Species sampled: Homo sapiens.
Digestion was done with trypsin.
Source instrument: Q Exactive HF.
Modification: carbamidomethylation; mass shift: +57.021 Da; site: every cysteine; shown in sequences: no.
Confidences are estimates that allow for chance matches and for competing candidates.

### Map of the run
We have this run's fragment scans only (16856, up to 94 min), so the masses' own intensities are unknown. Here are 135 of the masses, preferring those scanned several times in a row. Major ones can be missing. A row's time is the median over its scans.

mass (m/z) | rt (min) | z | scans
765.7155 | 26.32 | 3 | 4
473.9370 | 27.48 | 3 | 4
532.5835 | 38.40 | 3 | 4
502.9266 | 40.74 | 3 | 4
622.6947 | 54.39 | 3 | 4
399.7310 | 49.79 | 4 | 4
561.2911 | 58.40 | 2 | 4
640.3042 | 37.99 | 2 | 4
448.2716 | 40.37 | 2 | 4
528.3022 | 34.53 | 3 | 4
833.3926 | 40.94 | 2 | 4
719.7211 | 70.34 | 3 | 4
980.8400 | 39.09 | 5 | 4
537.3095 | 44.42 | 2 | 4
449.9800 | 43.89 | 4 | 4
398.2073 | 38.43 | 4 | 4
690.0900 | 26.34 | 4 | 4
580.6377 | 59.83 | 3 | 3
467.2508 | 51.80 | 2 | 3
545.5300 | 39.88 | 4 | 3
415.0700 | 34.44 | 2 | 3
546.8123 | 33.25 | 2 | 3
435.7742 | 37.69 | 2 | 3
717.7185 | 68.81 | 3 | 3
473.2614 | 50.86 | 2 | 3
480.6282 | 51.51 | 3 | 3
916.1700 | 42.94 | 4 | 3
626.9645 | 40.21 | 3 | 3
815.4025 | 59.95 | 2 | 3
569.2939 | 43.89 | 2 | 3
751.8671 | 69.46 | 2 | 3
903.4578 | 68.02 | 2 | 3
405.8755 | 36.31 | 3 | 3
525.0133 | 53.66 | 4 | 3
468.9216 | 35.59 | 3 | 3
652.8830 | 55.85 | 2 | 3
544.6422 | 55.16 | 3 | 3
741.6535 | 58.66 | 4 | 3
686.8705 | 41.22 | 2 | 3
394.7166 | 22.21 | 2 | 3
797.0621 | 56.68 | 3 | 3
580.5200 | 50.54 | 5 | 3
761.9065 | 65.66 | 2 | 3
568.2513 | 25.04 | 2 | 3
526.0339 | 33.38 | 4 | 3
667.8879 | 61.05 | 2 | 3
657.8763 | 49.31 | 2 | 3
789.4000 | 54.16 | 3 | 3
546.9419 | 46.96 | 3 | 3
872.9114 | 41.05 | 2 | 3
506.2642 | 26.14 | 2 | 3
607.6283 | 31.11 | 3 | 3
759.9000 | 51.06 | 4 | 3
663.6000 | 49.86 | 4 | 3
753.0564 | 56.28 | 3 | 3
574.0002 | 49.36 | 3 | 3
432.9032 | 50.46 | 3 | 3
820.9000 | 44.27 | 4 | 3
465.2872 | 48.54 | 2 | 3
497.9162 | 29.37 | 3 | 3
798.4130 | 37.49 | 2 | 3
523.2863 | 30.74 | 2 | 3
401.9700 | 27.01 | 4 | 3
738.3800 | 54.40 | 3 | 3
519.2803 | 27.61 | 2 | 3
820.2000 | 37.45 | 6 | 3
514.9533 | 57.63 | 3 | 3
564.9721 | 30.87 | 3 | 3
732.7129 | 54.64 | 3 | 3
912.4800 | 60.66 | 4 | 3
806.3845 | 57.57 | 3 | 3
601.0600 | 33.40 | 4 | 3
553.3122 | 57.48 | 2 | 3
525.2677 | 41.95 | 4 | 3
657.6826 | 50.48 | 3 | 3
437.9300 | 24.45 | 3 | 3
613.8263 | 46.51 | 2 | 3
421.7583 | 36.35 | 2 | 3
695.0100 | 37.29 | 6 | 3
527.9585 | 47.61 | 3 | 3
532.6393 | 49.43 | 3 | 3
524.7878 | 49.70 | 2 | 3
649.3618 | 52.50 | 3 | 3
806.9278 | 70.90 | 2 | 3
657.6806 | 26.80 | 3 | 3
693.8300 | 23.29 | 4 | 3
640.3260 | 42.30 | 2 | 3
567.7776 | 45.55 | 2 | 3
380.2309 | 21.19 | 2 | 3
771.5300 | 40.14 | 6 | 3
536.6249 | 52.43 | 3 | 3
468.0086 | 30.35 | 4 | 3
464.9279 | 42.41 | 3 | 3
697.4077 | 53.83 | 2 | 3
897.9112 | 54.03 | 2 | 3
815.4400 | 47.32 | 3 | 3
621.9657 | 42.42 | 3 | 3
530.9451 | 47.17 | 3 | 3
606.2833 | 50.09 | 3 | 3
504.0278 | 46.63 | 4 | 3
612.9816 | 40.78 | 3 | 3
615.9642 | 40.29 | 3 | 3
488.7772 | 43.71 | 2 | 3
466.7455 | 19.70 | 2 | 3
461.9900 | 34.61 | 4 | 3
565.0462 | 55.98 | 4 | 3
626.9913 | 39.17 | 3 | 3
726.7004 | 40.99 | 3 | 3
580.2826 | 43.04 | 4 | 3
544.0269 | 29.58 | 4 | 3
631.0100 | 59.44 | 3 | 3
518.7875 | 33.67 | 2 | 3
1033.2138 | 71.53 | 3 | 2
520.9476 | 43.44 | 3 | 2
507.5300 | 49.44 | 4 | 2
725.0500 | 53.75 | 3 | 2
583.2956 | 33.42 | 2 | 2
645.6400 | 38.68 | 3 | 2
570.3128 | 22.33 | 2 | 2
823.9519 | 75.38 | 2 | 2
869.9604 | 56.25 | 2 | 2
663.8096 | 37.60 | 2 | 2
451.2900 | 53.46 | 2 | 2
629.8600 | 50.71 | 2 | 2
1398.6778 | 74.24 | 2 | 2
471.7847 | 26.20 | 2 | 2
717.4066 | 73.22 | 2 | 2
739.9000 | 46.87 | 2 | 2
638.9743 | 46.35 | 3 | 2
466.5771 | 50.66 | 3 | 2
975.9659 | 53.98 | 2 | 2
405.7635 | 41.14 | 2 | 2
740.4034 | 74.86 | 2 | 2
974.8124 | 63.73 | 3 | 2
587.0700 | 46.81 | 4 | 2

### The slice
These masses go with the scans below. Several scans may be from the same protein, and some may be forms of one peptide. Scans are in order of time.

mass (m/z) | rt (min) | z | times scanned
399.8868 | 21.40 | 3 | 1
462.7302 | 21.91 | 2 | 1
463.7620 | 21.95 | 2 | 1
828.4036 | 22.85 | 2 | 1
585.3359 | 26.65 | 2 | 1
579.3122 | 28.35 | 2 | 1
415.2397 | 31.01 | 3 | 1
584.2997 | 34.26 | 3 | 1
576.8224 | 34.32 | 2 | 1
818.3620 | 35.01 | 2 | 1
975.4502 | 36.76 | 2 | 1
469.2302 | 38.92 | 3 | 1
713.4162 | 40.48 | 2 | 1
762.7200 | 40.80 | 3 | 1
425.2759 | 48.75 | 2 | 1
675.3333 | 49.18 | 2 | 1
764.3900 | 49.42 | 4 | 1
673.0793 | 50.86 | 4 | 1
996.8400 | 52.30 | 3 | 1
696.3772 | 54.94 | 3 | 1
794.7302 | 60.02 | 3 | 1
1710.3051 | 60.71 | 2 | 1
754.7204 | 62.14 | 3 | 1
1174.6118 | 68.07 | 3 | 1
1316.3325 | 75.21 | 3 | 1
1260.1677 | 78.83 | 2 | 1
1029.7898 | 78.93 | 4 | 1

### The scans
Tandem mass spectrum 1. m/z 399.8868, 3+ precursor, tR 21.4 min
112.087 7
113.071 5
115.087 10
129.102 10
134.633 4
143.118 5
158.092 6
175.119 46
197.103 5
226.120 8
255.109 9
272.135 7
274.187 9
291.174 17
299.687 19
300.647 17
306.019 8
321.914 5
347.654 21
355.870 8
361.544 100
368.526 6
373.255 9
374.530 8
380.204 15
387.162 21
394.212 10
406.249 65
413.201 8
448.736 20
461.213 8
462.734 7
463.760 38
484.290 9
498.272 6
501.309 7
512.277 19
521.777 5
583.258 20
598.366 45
Matched peaks: 175.119 is y1 +R | 274.187 is y2 +V | 373.255 is y3 +V | 501.309 is y4 +Q | 598.366 is y5 +P | 299.687 is y5++ | 406.249 is y7++ +GR | 463.760 is y8++ +D | 361.544 is y9+++ +R | 272.135 is b2 +DR | 387.162 is b3 +D | 300.647 is b5++ +GR | 413.201 is b7++ +PQ | 462.734 is b8++ +V | 158.092 is y1-NH3 | 484.290 is y4-NH3 | 291.174 is y5-NH3++ | 255.109 is b2-NH3 | 583.258 is b5-NH3 | 394.212 is precursor-NH3+++ | 226.120 is int. PQ | 112.087 is immonium R-NH3
Proposed sequence: DRDGRPQVVR
Confidence: 0.99
Not ruled out: none close

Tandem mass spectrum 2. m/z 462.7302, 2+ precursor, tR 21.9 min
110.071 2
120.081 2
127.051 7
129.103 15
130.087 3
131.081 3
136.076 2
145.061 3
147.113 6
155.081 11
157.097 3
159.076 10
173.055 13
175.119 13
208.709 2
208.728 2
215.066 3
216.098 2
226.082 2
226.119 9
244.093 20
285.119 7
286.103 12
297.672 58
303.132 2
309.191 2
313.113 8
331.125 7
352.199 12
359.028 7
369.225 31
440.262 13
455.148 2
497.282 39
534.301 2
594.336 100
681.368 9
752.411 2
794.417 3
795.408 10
Matched peaks: 175.119 is y1 +R | 369.225 is y3 +PP | 440.262 is y4 +A | 497.282 is y5 +G | 594.336 is y6 +P | 297.672 is y6++ | 681.368 is y7 +S | 752.411 is y8 +A | 173.055 is b2 +GD | 244.093 is b3 +A | 331.125 is b4 +S | 352.199 is y3-NH3 | 226.082 is b3-H2O | 313.113 is b4-H2O | 145.061 is a2 | 216.098 is a3 | 303.132 is a4 | 131.081 is int. AS-CO | 155.081 is int. PG | 159.076 is int. AS | 226.119 is int. PGA
Proposed sequence: GDASPGAPPR
Confidence: 0.99
Not ruled out: none close

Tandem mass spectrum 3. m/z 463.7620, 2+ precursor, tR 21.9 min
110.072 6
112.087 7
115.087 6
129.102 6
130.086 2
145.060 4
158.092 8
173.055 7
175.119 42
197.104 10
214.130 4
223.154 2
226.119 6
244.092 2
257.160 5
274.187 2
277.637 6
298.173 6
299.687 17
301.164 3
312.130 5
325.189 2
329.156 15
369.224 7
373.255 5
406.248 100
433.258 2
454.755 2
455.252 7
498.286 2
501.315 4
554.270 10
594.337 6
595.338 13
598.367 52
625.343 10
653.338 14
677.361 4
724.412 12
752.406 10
Against scan 1, the neutral mass is about 271.13 Da lighter. Shared peaks include that scan's y1, y2, y3, y4, y5, y5++ and y7++. Moved by the same mass, divided by the ion's charge: that scan's b7++ to 277.637 (b5++ here).
Matched peaks: 175.119 is y1 +R | 274.187 is y2 +V | 373.255 is y3 +V | 501.315 is y4 +Q | 598.367 is y5 +P | 299.687 is y5++ | 406.248 is y7++ +GR | 173.055 is b2 +DG | 329.156 is b3 +R | 554.270 is b5 +PQ | 277.637 is b5++ | 653.338 is b6 +V | 752.406 is b7 +V | 158.092 is y1-NH3 | 257.160 is y2-NH3 | 369.224 is y6-NH3++ | 312.130 is b3-NH3 | 145.060 is a2 | 301.164 is a3 | 625.343 is a6 | 724.412 is a7 | 454.755 is precursor-H2O++ | 455.252 is precursor-NH3++ | 214.130 is int. GR | 226.119 is int. PQ | 325.189 is int. PQV | 112.087 is immonium R-NH3
Proposed sequence: DGRPQVVR
Confidence: 0.99
Not ruled out: none close

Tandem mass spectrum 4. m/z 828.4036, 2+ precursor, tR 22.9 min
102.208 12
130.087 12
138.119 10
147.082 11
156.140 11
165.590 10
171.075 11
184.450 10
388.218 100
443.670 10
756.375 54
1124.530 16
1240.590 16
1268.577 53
Matched peaks: none
Proposed sequence: unknown

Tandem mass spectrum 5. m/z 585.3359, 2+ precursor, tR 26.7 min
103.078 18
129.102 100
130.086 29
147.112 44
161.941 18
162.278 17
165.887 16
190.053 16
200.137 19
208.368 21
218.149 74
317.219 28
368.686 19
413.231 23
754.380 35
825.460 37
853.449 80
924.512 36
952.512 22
Matched peaks: 147.112 is y1 +K | 218.149 is y2 +A | 317.219 is y3 +V | 754.380 is b7 | 853.449 is b8 +V | 952.512 is b9 +V | 129.102 is y1-H2O | 130.086 is y1-NH3 | 200.137 is y2-H2O | 368.686 is b7-H2O++ | 825.460 is a8
Proposed sequence: QRVGPESVVAK
Confidence: 0.90
Not ruled out: none close

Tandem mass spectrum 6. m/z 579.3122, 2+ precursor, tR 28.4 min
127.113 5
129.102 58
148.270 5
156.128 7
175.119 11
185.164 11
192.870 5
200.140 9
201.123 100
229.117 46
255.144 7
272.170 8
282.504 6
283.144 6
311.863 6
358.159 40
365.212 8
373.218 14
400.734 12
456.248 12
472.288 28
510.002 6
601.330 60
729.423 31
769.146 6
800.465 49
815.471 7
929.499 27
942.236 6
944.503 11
Matched peaks: 175.119 is y1 +R | 272.170 is y2 +P | 373.218 is y3 +T | 472.288 is y4 +V | 601.330 is y5 +E | 729.423 is y6 +K | 365.212 is y6++ | 800.465 is y7 +A | 400.734 is y7++ | 929.499 is y8 +E | 229.117 is b2 +DL | 358.159 is b3 +E | 255.144 is y2-NH3 | 456.248 is y8-H2O++ | 201.123 is a2 | 200.140 is int. AK
Proposed sequence: DLEAKEVTPR
Confidence: 0.99
Not ruled out: none close

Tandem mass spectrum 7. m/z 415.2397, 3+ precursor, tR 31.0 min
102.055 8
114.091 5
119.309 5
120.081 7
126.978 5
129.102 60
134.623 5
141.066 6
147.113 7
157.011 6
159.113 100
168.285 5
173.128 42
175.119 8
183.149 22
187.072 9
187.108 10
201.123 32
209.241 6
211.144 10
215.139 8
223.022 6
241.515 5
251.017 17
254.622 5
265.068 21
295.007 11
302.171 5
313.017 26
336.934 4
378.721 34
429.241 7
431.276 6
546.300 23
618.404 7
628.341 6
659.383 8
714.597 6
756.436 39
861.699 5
Matched peaks: 147.113 is y1 +K | 431.276 is y4 +AGR | 546.300 is y5 +D | 659.383 is y6 +L | 756.436 is y7 +P | 378.721 is y7++ | 429.241 is y8++ +T | 187.108 is b2 +SV | 129.102 is y1-H2O | 159.113 is a2 | 302.171 is int. TVT
Proposed sequence: SVTVTPLDAGRK
Confidence: 0.99
Not ruled out: none close

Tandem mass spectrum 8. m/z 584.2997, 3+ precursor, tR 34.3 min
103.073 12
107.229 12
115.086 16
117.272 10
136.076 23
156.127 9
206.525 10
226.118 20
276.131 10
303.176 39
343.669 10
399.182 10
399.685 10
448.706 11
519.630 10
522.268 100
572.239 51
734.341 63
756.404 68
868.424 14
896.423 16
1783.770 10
Matched peaks: 303.176 is y2 +QR | 756.404 is y7 | 572.239 is b5 | 399.182 is b7++ +PQ | 896.423 is b8 +V | 448.706 is b8++ | 868.424 is a8 | 399.685 is b7++ 13C
Proposed sequence: DRDGQPQVVPVAADQR
Confidence: 0.90
Not ruled out: none close

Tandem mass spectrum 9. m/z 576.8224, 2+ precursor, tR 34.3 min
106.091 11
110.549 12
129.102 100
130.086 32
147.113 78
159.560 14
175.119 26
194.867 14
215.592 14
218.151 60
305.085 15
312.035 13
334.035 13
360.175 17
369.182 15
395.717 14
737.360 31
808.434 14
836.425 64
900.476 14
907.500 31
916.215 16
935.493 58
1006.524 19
Compared with scan 5, the neutral mass is about 17.03 Da lighter. The peaks in common include scan 5's y1 and y2. Shifted by that mass: that scan's b7 to 737.360, b8 to 836.425, b9 to 935.493.
Matched peaks: 147.113 is y1 +K | 218.151 is y2 +A | 737.360 is b7 | 369.182 is b7++ | 836.425 is b8 +V | 935.493 is b9 +V | 1006.524 is b10 +A | 129.102 is y1-H2O | 130.086 is y1-NH3 | 360.175 is b7-H2O++ | 808.434 is a8 | 907.500 is a9
Proposed sequence: [Gln->pyro-Glu]-QRVGPESVVAK
Confidence: 0.90
Not ruled out: none close

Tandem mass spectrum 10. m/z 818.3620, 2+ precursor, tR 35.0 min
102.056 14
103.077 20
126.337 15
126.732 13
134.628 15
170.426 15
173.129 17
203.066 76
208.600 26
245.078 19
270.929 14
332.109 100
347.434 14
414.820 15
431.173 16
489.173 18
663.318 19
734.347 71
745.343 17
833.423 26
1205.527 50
Matched peaks: 663.318 is y5 | 734.347 is y6 +A | 833.423 is y7 +V | 1205.527 is y10 +DEQ | 203.066 is b2 +SD | 332.109 is b3 +E | 431.173 is b4 +V | 245.078 is int. DE | 489.173 is int. ACQE | 102.056 is immonium E
Proposed sequence: SDEVDEQVACQEVK
Confidence: 0.90
Not ruled out: none close

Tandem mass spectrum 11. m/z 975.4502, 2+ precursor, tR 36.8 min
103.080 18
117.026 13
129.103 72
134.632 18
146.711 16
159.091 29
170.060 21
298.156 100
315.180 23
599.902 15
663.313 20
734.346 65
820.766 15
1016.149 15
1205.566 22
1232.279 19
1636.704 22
Matched peaks: 663.313 is y5 | 734.346 is y6 +A | 1205.566 is y10 | 315.180 is b2 +WK | 129.103 is y1-H2O | 298.156 is b2-NH3 | 159.091 is immonium W
Proposed sequence: WKSDEVDEQVACQEVK
Confidence: 0.90
Not ruled out: none close

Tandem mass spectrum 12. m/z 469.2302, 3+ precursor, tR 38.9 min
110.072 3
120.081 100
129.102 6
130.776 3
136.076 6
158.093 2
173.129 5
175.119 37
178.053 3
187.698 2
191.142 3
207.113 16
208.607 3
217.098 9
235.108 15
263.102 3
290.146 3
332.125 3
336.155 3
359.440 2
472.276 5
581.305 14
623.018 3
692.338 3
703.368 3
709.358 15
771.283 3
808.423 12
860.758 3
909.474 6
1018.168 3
Matched peaks: 175.119 is y1 +R | 290.146 is y2 +D | 581.305 is y4 +YK | 709.358 is y5 +Q | 808.423 is y6 +V | 909.474 is y7 +T | 263.102 is b2 +FD | 158.093 is y1-NH3 | 692.338 is y5-NH3 | 332.125 is b3-H2O | 235.108 is a2 | 336.155 is int. SFT | 120.081 is immonium F | 136.076 is immonium Y
Proposed sequence: FDSFTVQYKDR
Confidence: 0.99
Not ruled out: none close

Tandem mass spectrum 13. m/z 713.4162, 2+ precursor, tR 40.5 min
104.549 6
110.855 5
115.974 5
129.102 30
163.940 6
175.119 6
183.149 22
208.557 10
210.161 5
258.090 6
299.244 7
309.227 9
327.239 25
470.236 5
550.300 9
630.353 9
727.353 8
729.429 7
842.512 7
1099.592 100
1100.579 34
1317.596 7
Matched peaks: 175.119 is y1 +R | 630.353 is y6 | 729.429 is y7 +V | 842.512 is y8 +L | 1099.592 is y10 +PC | 550.300 is y10++ | 327.239 is b3 +KVV | 210.161 is b2-H2O | 309.227 is b3-H2O | 299.244 is a3 | 258.090 is int. PC
Proposed sequence: KVVPCLVTPVTGR
Confidence: 0.90
Not ruled out: none close

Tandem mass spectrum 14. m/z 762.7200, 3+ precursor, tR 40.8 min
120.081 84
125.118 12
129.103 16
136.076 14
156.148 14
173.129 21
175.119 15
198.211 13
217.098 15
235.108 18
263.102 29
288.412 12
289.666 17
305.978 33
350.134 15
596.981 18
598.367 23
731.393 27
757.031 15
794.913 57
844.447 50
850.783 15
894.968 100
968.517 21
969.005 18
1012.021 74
Matched peaks: 175.119 is y1 +R | 598.367 is y5 | 794.913 is y13++ | 844.447 is y14++ +V | 894.968 is y15++ +T | 1012.021 is y17++ +SF | 263.102 is b2 +FD | 350.134 is b3 +S | 235.108 is a2 | 120.081 is immonium F | 136.076 is immonium Y
Proposed sequence: FDSFTVQYKDRDGQPQVVR isolated at M+1
Confidence: 0.90
Not ruled out: none close

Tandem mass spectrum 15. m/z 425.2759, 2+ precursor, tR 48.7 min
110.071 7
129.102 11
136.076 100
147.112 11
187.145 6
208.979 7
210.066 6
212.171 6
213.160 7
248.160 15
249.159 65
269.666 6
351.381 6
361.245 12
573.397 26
Matched peaks: 147.112 is y1 +K | 248.160 is y2 +T | 361.245 is y3 +L | 573.397 is y5 +LV | 129.102 is y1-H2O | 249.159 is a2 | 213.160 is int. LV | 136.076 is immonium Y
Proposed sequence: YLLVLTK
Confidence: 0.80
Not ruled out: YLIVITK (confidence 0.20)

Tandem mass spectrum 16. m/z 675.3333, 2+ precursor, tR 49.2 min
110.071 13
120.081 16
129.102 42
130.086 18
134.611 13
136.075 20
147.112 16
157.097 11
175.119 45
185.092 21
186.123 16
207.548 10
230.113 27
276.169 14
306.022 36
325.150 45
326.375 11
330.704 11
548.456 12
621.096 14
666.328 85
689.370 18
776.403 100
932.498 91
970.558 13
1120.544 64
Matched peaks: 175.119 is y1 +R | 276.169 is y2 +T | 689.370 is y5 +NLW | 776.403 is y6 +S | 932.498 is y8 +GV | 1120.544 is y10 +GM | 230.113 is b2 +QT | 666.328 is precursor-H2O++ | 129.102 is int. GV-CO | 157.097 is int. GV
Proposed sequence: QTGMGVSNLWTR
Confidence: 0.99
Not ruled out: none close

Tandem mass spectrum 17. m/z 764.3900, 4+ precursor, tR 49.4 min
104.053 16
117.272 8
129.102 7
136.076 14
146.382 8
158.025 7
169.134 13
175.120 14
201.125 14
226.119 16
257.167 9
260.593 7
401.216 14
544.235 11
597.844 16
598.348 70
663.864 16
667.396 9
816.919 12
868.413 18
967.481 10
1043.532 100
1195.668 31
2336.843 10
Matched peaks: 175.120 is y1 +R | 401.216 is y3 +PE | 816.919 is y13++ | 1043.532 is y18++ | 544.235 is b5 | 868.413 is b8 +PQV | 967.481 is b9 +V | 226.119 is b2-H2O | 201.125 is int. VT | 136.076 is immonium Y
Proposed sequence: DKDGQPQVVPVAADQREVTVYNLEPER isolated at M+2
Confidence: 0.60
Not ruled out: none close

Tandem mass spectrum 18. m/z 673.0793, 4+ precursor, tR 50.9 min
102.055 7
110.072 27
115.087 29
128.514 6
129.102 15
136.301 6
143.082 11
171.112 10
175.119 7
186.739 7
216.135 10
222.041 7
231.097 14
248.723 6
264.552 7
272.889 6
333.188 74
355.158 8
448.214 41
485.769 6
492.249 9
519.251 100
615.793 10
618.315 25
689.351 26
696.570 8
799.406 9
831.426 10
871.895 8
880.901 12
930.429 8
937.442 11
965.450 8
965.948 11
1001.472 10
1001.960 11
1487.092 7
Matched peaks: 175.119 is y1 +R | 333.188 is y3 +GT | 448.214 is y4 +D | 519.251 is y5 +A | 618.315 is y6 +V | 689.351 is y7 +A | 831.426 is y9 +AA | 615.793 is y12++ +HMM | 880.901 is y17++ | 937.442 is y18++ +L | 1001.960 is y19++ +E | 143.082 is b2 +AA | 965.450 is b18++ | 871.895 is y17-H2O++ | 355.158 is b4-H2O | 115.087 is a2 | 216.135 is a3 | 171.112 is int. AV | 231.097 is int. TE | 102.055 is immonium E | 110.072 is immonium H | 965.948 is b18++ 13C
Proposed sequence: AATEVSKELSESQVHMMAAAVADGTR
Confidence: 0.99
Not ruled out: none close

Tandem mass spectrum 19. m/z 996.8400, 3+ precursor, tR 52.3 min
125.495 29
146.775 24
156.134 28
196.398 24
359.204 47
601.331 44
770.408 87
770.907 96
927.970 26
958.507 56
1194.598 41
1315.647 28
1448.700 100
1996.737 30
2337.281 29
Matched peaks: 359.204 is y3 +PSR | 601.331 is y5 +LE | 770.907 is y13++ | 1448.700 is b14 | 1194.598 is b22++ | 1315.647 is b24++ +LE
Proposed sequence: DRDGQPQVVPVAADQ[Deamidated]REVTIPDLEPSR
Confidence: 0.35
Not ruled out: DRDGQPQVVPVAADQREVTIPDLEPSR isolated at M+1 (confidence 0.10)

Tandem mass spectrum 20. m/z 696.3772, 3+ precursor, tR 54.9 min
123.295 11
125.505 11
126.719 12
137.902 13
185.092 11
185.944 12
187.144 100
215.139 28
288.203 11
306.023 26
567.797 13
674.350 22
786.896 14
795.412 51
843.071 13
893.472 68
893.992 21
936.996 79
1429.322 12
Matched peaks: 288.203 is y2 +IR | 674.350 is y11++ | 795.412 is y13++ +LE | 893.472 is y15++ +PV | 936.996 is y16++ +S | 215.139 is b2 +TL | 786.896 is y13-NH3++ | 187.144 is a2 | 185.092 is int. SP
Proposed sequence: TLSPVLESPRDLQFSEIR
Confidence: 0.90
Not ruled out: none close

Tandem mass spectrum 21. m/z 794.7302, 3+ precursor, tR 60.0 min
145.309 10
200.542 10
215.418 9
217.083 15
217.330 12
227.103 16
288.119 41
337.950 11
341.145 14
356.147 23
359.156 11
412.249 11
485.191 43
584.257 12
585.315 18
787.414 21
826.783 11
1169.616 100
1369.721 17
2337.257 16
Matched peaks: 787.414 is y6 | 1169.616 is y9 +PWV | 585.315 is y9++ | 1369.721 is y11 +SL | 359.156 is b4 | 341.145 is b4-H2O | 217.083 is int. SE | 227.103 is int. PE | 288.119 is int. ASE | 584.257 is int. PEEEV
Proposed sequence: AASEAPEEEVSLPWVHLAYQR
Confidence: 0.60
Not ruled out: none close

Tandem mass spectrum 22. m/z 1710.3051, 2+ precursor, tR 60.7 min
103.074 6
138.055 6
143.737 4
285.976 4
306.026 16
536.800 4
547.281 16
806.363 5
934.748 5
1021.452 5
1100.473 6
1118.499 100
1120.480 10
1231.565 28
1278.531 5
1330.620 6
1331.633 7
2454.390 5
Matched peaks: 547.281 is y7 | 1021.452 is y11 | 1118.499 is y12 +P | 1231.565 is y13 +L | 1100.473 is y12-H2O
Proposed sequence: TMTVEVEGSTVNDQQLEEVVLPSEEEGGGAGTK
Confidence: 0.60
Not ruled out: none close

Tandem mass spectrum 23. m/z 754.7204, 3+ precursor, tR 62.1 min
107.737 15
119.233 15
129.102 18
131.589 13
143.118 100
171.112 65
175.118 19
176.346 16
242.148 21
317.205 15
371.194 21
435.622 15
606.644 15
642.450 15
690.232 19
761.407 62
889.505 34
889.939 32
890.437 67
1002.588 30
Matched peaks: 175.118 is y1 +R | 761.407 is y7 | 889.505 is y8 +K | 1002.588 is y9 +L | 889.939 is y15++ | 171.112 is b2 +AV | 242.148 is b3 +A | 371.194 is b4 +E | 143.118 is a2 | 890.437 is y15++ 13C
Proposed sequence: AVAEIEEMCNILKTEGVTVR
Confidence: 0.90
Not ruled out: none close

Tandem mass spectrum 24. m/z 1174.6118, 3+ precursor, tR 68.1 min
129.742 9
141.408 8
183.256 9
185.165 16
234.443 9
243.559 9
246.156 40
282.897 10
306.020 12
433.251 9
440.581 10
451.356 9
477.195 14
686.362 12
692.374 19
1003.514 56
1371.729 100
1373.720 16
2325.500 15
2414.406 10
Matched peaks: 246.156 is y2 +AR | 692.374 is y6 | 1003.514 is y9 +PVD | 1371.729 is y13 | 686.362 is y13++ | 1373.720 is b14-NH3 | 185.165 is a2 | 477.195 is int. PTYD
Proposed sequence: VLPTYDASKVTASGPGLSSYGVPASLPVDFAIDAR
Confidence: 0.60
Not ruled out: none close

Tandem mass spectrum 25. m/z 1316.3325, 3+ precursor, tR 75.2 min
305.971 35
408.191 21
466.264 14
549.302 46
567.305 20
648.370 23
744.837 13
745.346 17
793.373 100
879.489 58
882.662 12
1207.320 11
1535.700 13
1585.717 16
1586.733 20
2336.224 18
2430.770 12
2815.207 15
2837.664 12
Matched peaks: 408.191 is y3 +CTK | 744.837 is y13++ | 1585.717 is y14 +P | 793.373 is y14++ | 466.264 is b4 | 567.305 is b5 +T | 879.489 is b8 +VNV | 549.302 is b5-H2O | 648.370 is b6-H2O | 745.346 is y13++ 13C | 1586.733 is y14 13C
Proposed sequence: [Gln->pyro-Glu]-QLLQTVNVPIIDGAKEVSSLEGSPPPCLGQEEAVCTK
Confidence: 0.60
Not ruled out: none close

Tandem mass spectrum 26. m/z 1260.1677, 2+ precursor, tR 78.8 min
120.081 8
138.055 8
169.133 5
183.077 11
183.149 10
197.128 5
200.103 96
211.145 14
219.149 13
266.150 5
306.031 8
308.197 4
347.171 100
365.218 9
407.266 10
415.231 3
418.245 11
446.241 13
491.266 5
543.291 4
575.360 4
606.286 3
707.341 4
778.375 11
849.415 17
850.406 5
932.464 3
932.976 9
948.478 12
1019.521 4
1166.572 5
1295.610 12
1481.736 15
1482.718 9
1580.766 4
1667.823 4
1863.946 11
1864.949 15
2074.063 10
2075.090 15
Matched peaks: 491.266 is y4 | 606.286 is y5 +D | 707.341 is y6 +T | 778.375 is y7 +A | 849.415 is y8 +A | 948.478 is y9 +V | 1019.521 is y10 +A | 1166.572 is y11 +F | 1295.610 is y12 +E | 1481.736 is y14 +SV | 1667.823 is y16 +SV | 1863.946 is y18 +PV | 932.464 is y18++ | 2074.063 is y20 +PL | 200.103 is b2 +AQ | 347.171 is b3 +F | 446.241 is b4 +V | 543.291 is b5 +P | 183.077 is b2-NH3 | 418.245 is a4 | 169.133 is int. VP-CO | 183.149 is int. PL-CO | 197.128 is int. VP | 211.145 is int. PL | 308.197 is int. PLP | 407.266 is int. VPLP | 120.081 is immonium F | 1864.949 is y18 13C
Proposed sequence: AQFVPLPVSVSVEFAVAATDCIAK
Confidence: 0.99
Not ruled out: none close

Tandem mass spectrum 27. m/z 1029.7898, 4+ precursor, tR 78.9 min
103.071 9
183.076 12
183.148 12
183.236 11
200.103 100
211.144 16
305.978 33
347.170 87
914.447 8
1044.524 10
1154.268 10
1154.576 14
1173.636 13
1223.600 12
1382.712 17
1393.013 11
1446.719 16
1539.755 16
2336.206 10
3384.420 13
Matched peaks: 1173.636 is y10 | 1044.524 is y18++ | 1223.600 is y22++ | 1446.719 is y26++ | 1539.755 is y28++ +SV | 1154.268 is y32+++ | 200.103 is b2 +AQ | 347.170 is b3 +F | 183.076 is b2-NH3 | 183.148 is int. PL-CO | 211.144 is int. PL
Proposed sequence: AQFVPLPVSVSVEFAVAATDCIAKEVVDPTKCNLLAEK
Confidence: 0.60
Not ruled out: none close

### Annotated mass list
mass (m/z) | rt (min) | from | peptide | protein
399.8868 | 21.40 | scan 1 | DRDGRPQVVR | TNXB
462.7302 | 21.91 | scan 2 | GDASPGAPPR | TNXB
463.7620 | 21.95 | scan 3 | DGRPQVVR | TNXB
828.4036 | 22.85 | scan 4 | no label | -
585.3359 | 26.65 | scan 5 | QRVGPESVVAK | TNXB
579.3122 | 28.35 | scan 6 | DLEAKEVTPR | TNXB
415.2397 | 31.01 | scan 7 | SVTVTPLDAGRK | TNXB
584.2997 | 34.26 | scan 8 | DRDGQPQVVPVAADQR | TNXB
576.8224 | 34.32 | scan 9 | [Gln->pyro-Glu]-QRVGPESVVAK | TNXB
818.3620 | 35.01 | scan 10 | SDEVDEQVACQEVK | AKAP12
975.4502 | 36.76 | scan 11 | WKSDEVDEQVACQEVK | AKAP12
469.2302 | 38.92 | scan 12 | FDSFTVQYKDR | TNXB
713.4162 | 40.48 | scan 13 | KVVPCLVTPVTGR | FLNB
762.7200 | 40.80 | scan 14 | FDSFTVQYKDRDGQPQVVR isolated at M+1 | TNXB
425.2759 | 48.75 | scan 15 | YLLVLTK (I or L uncertain) | RNF213 (or a close relative)
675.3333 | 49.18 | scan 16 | QTGMGVSNLWTR | SLC22A8
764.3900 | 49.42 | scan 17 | DKDGQPQVVPVAADQREVTVYNLEPER isolated at M+2 (uncertain) | TNXB, if the peptide is right
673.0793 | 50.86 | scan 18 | AATEVSKELSESQVHMMAAAVADGTR | AKAP12
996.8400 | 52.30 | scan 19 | DRDGQPQVVPVAADQ[Deamidated]REVTIPDLEPSR (only a guess) | TNXB, if the peptide is right
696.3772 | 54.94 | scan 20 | TLSPVLESPRDLQFSEIR | TNXB (or a close relative)
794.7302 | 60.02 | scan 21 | AASEAPEEEVSLPWVHLAYQR (uncertain) | RNF213, if the peptide is right
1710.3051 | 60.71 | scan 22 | TMTVEVEGSTVNDQQLEEVVLPSEEEGGGAGTK (uncertain) | AKAP12, if the peptide is right
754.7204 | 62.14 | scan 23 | AVAEIEEMCNILKTEGVTVR | GATM
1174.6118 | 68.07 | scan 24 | VLPTYDASKVTASGPGLSSYGVPASLPVDFAIDAR (uncertain) | FLNB, if the peptide is right
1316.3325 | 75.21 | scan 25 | [Gln->pyro-Glu]-QLLQTVNVPIIDGAKEVSSLEGSPPPCLGQEEAVCTK (uncertain) | AKAP12, if the peptide is right
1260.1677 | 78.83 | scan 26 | AQFVPLPVSVSVEFAVAATDCIAK | AHSG of Bos taurus, a contaminant
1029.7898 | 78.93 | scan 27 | AQFVPLPVSVSVEFAVAATDCIAKEVVDPTKCNLLAEK (uncertain) | AHSG of Bos taurus, a contaminant, if the peptide is right

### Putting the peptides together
- Scans 1, 2, 3, 5, 6, 7, 8, 9, 12, 14 and 20: 10 peptides of Tenascin-X (TNXB, P22105). These scans cover residues 1336-1346, 1399-1409, 1613-1628, 1667-1676, 1725-1736, 2131-2140, 3193-3211, 3751-3768 and 3938-3947 of its 4244 residues. 1 of the peptides could also come from a close relative. Scans 17 and 19 may belong here too.
- Scans 10, 11 and 18: 3 peptides of A-kinase anchor protein 12 (AKAP12, Q02952). These scans cover residues 876-901 and 1510-1525 of its 1782 residues. Scans 22 and 25 may belong here too.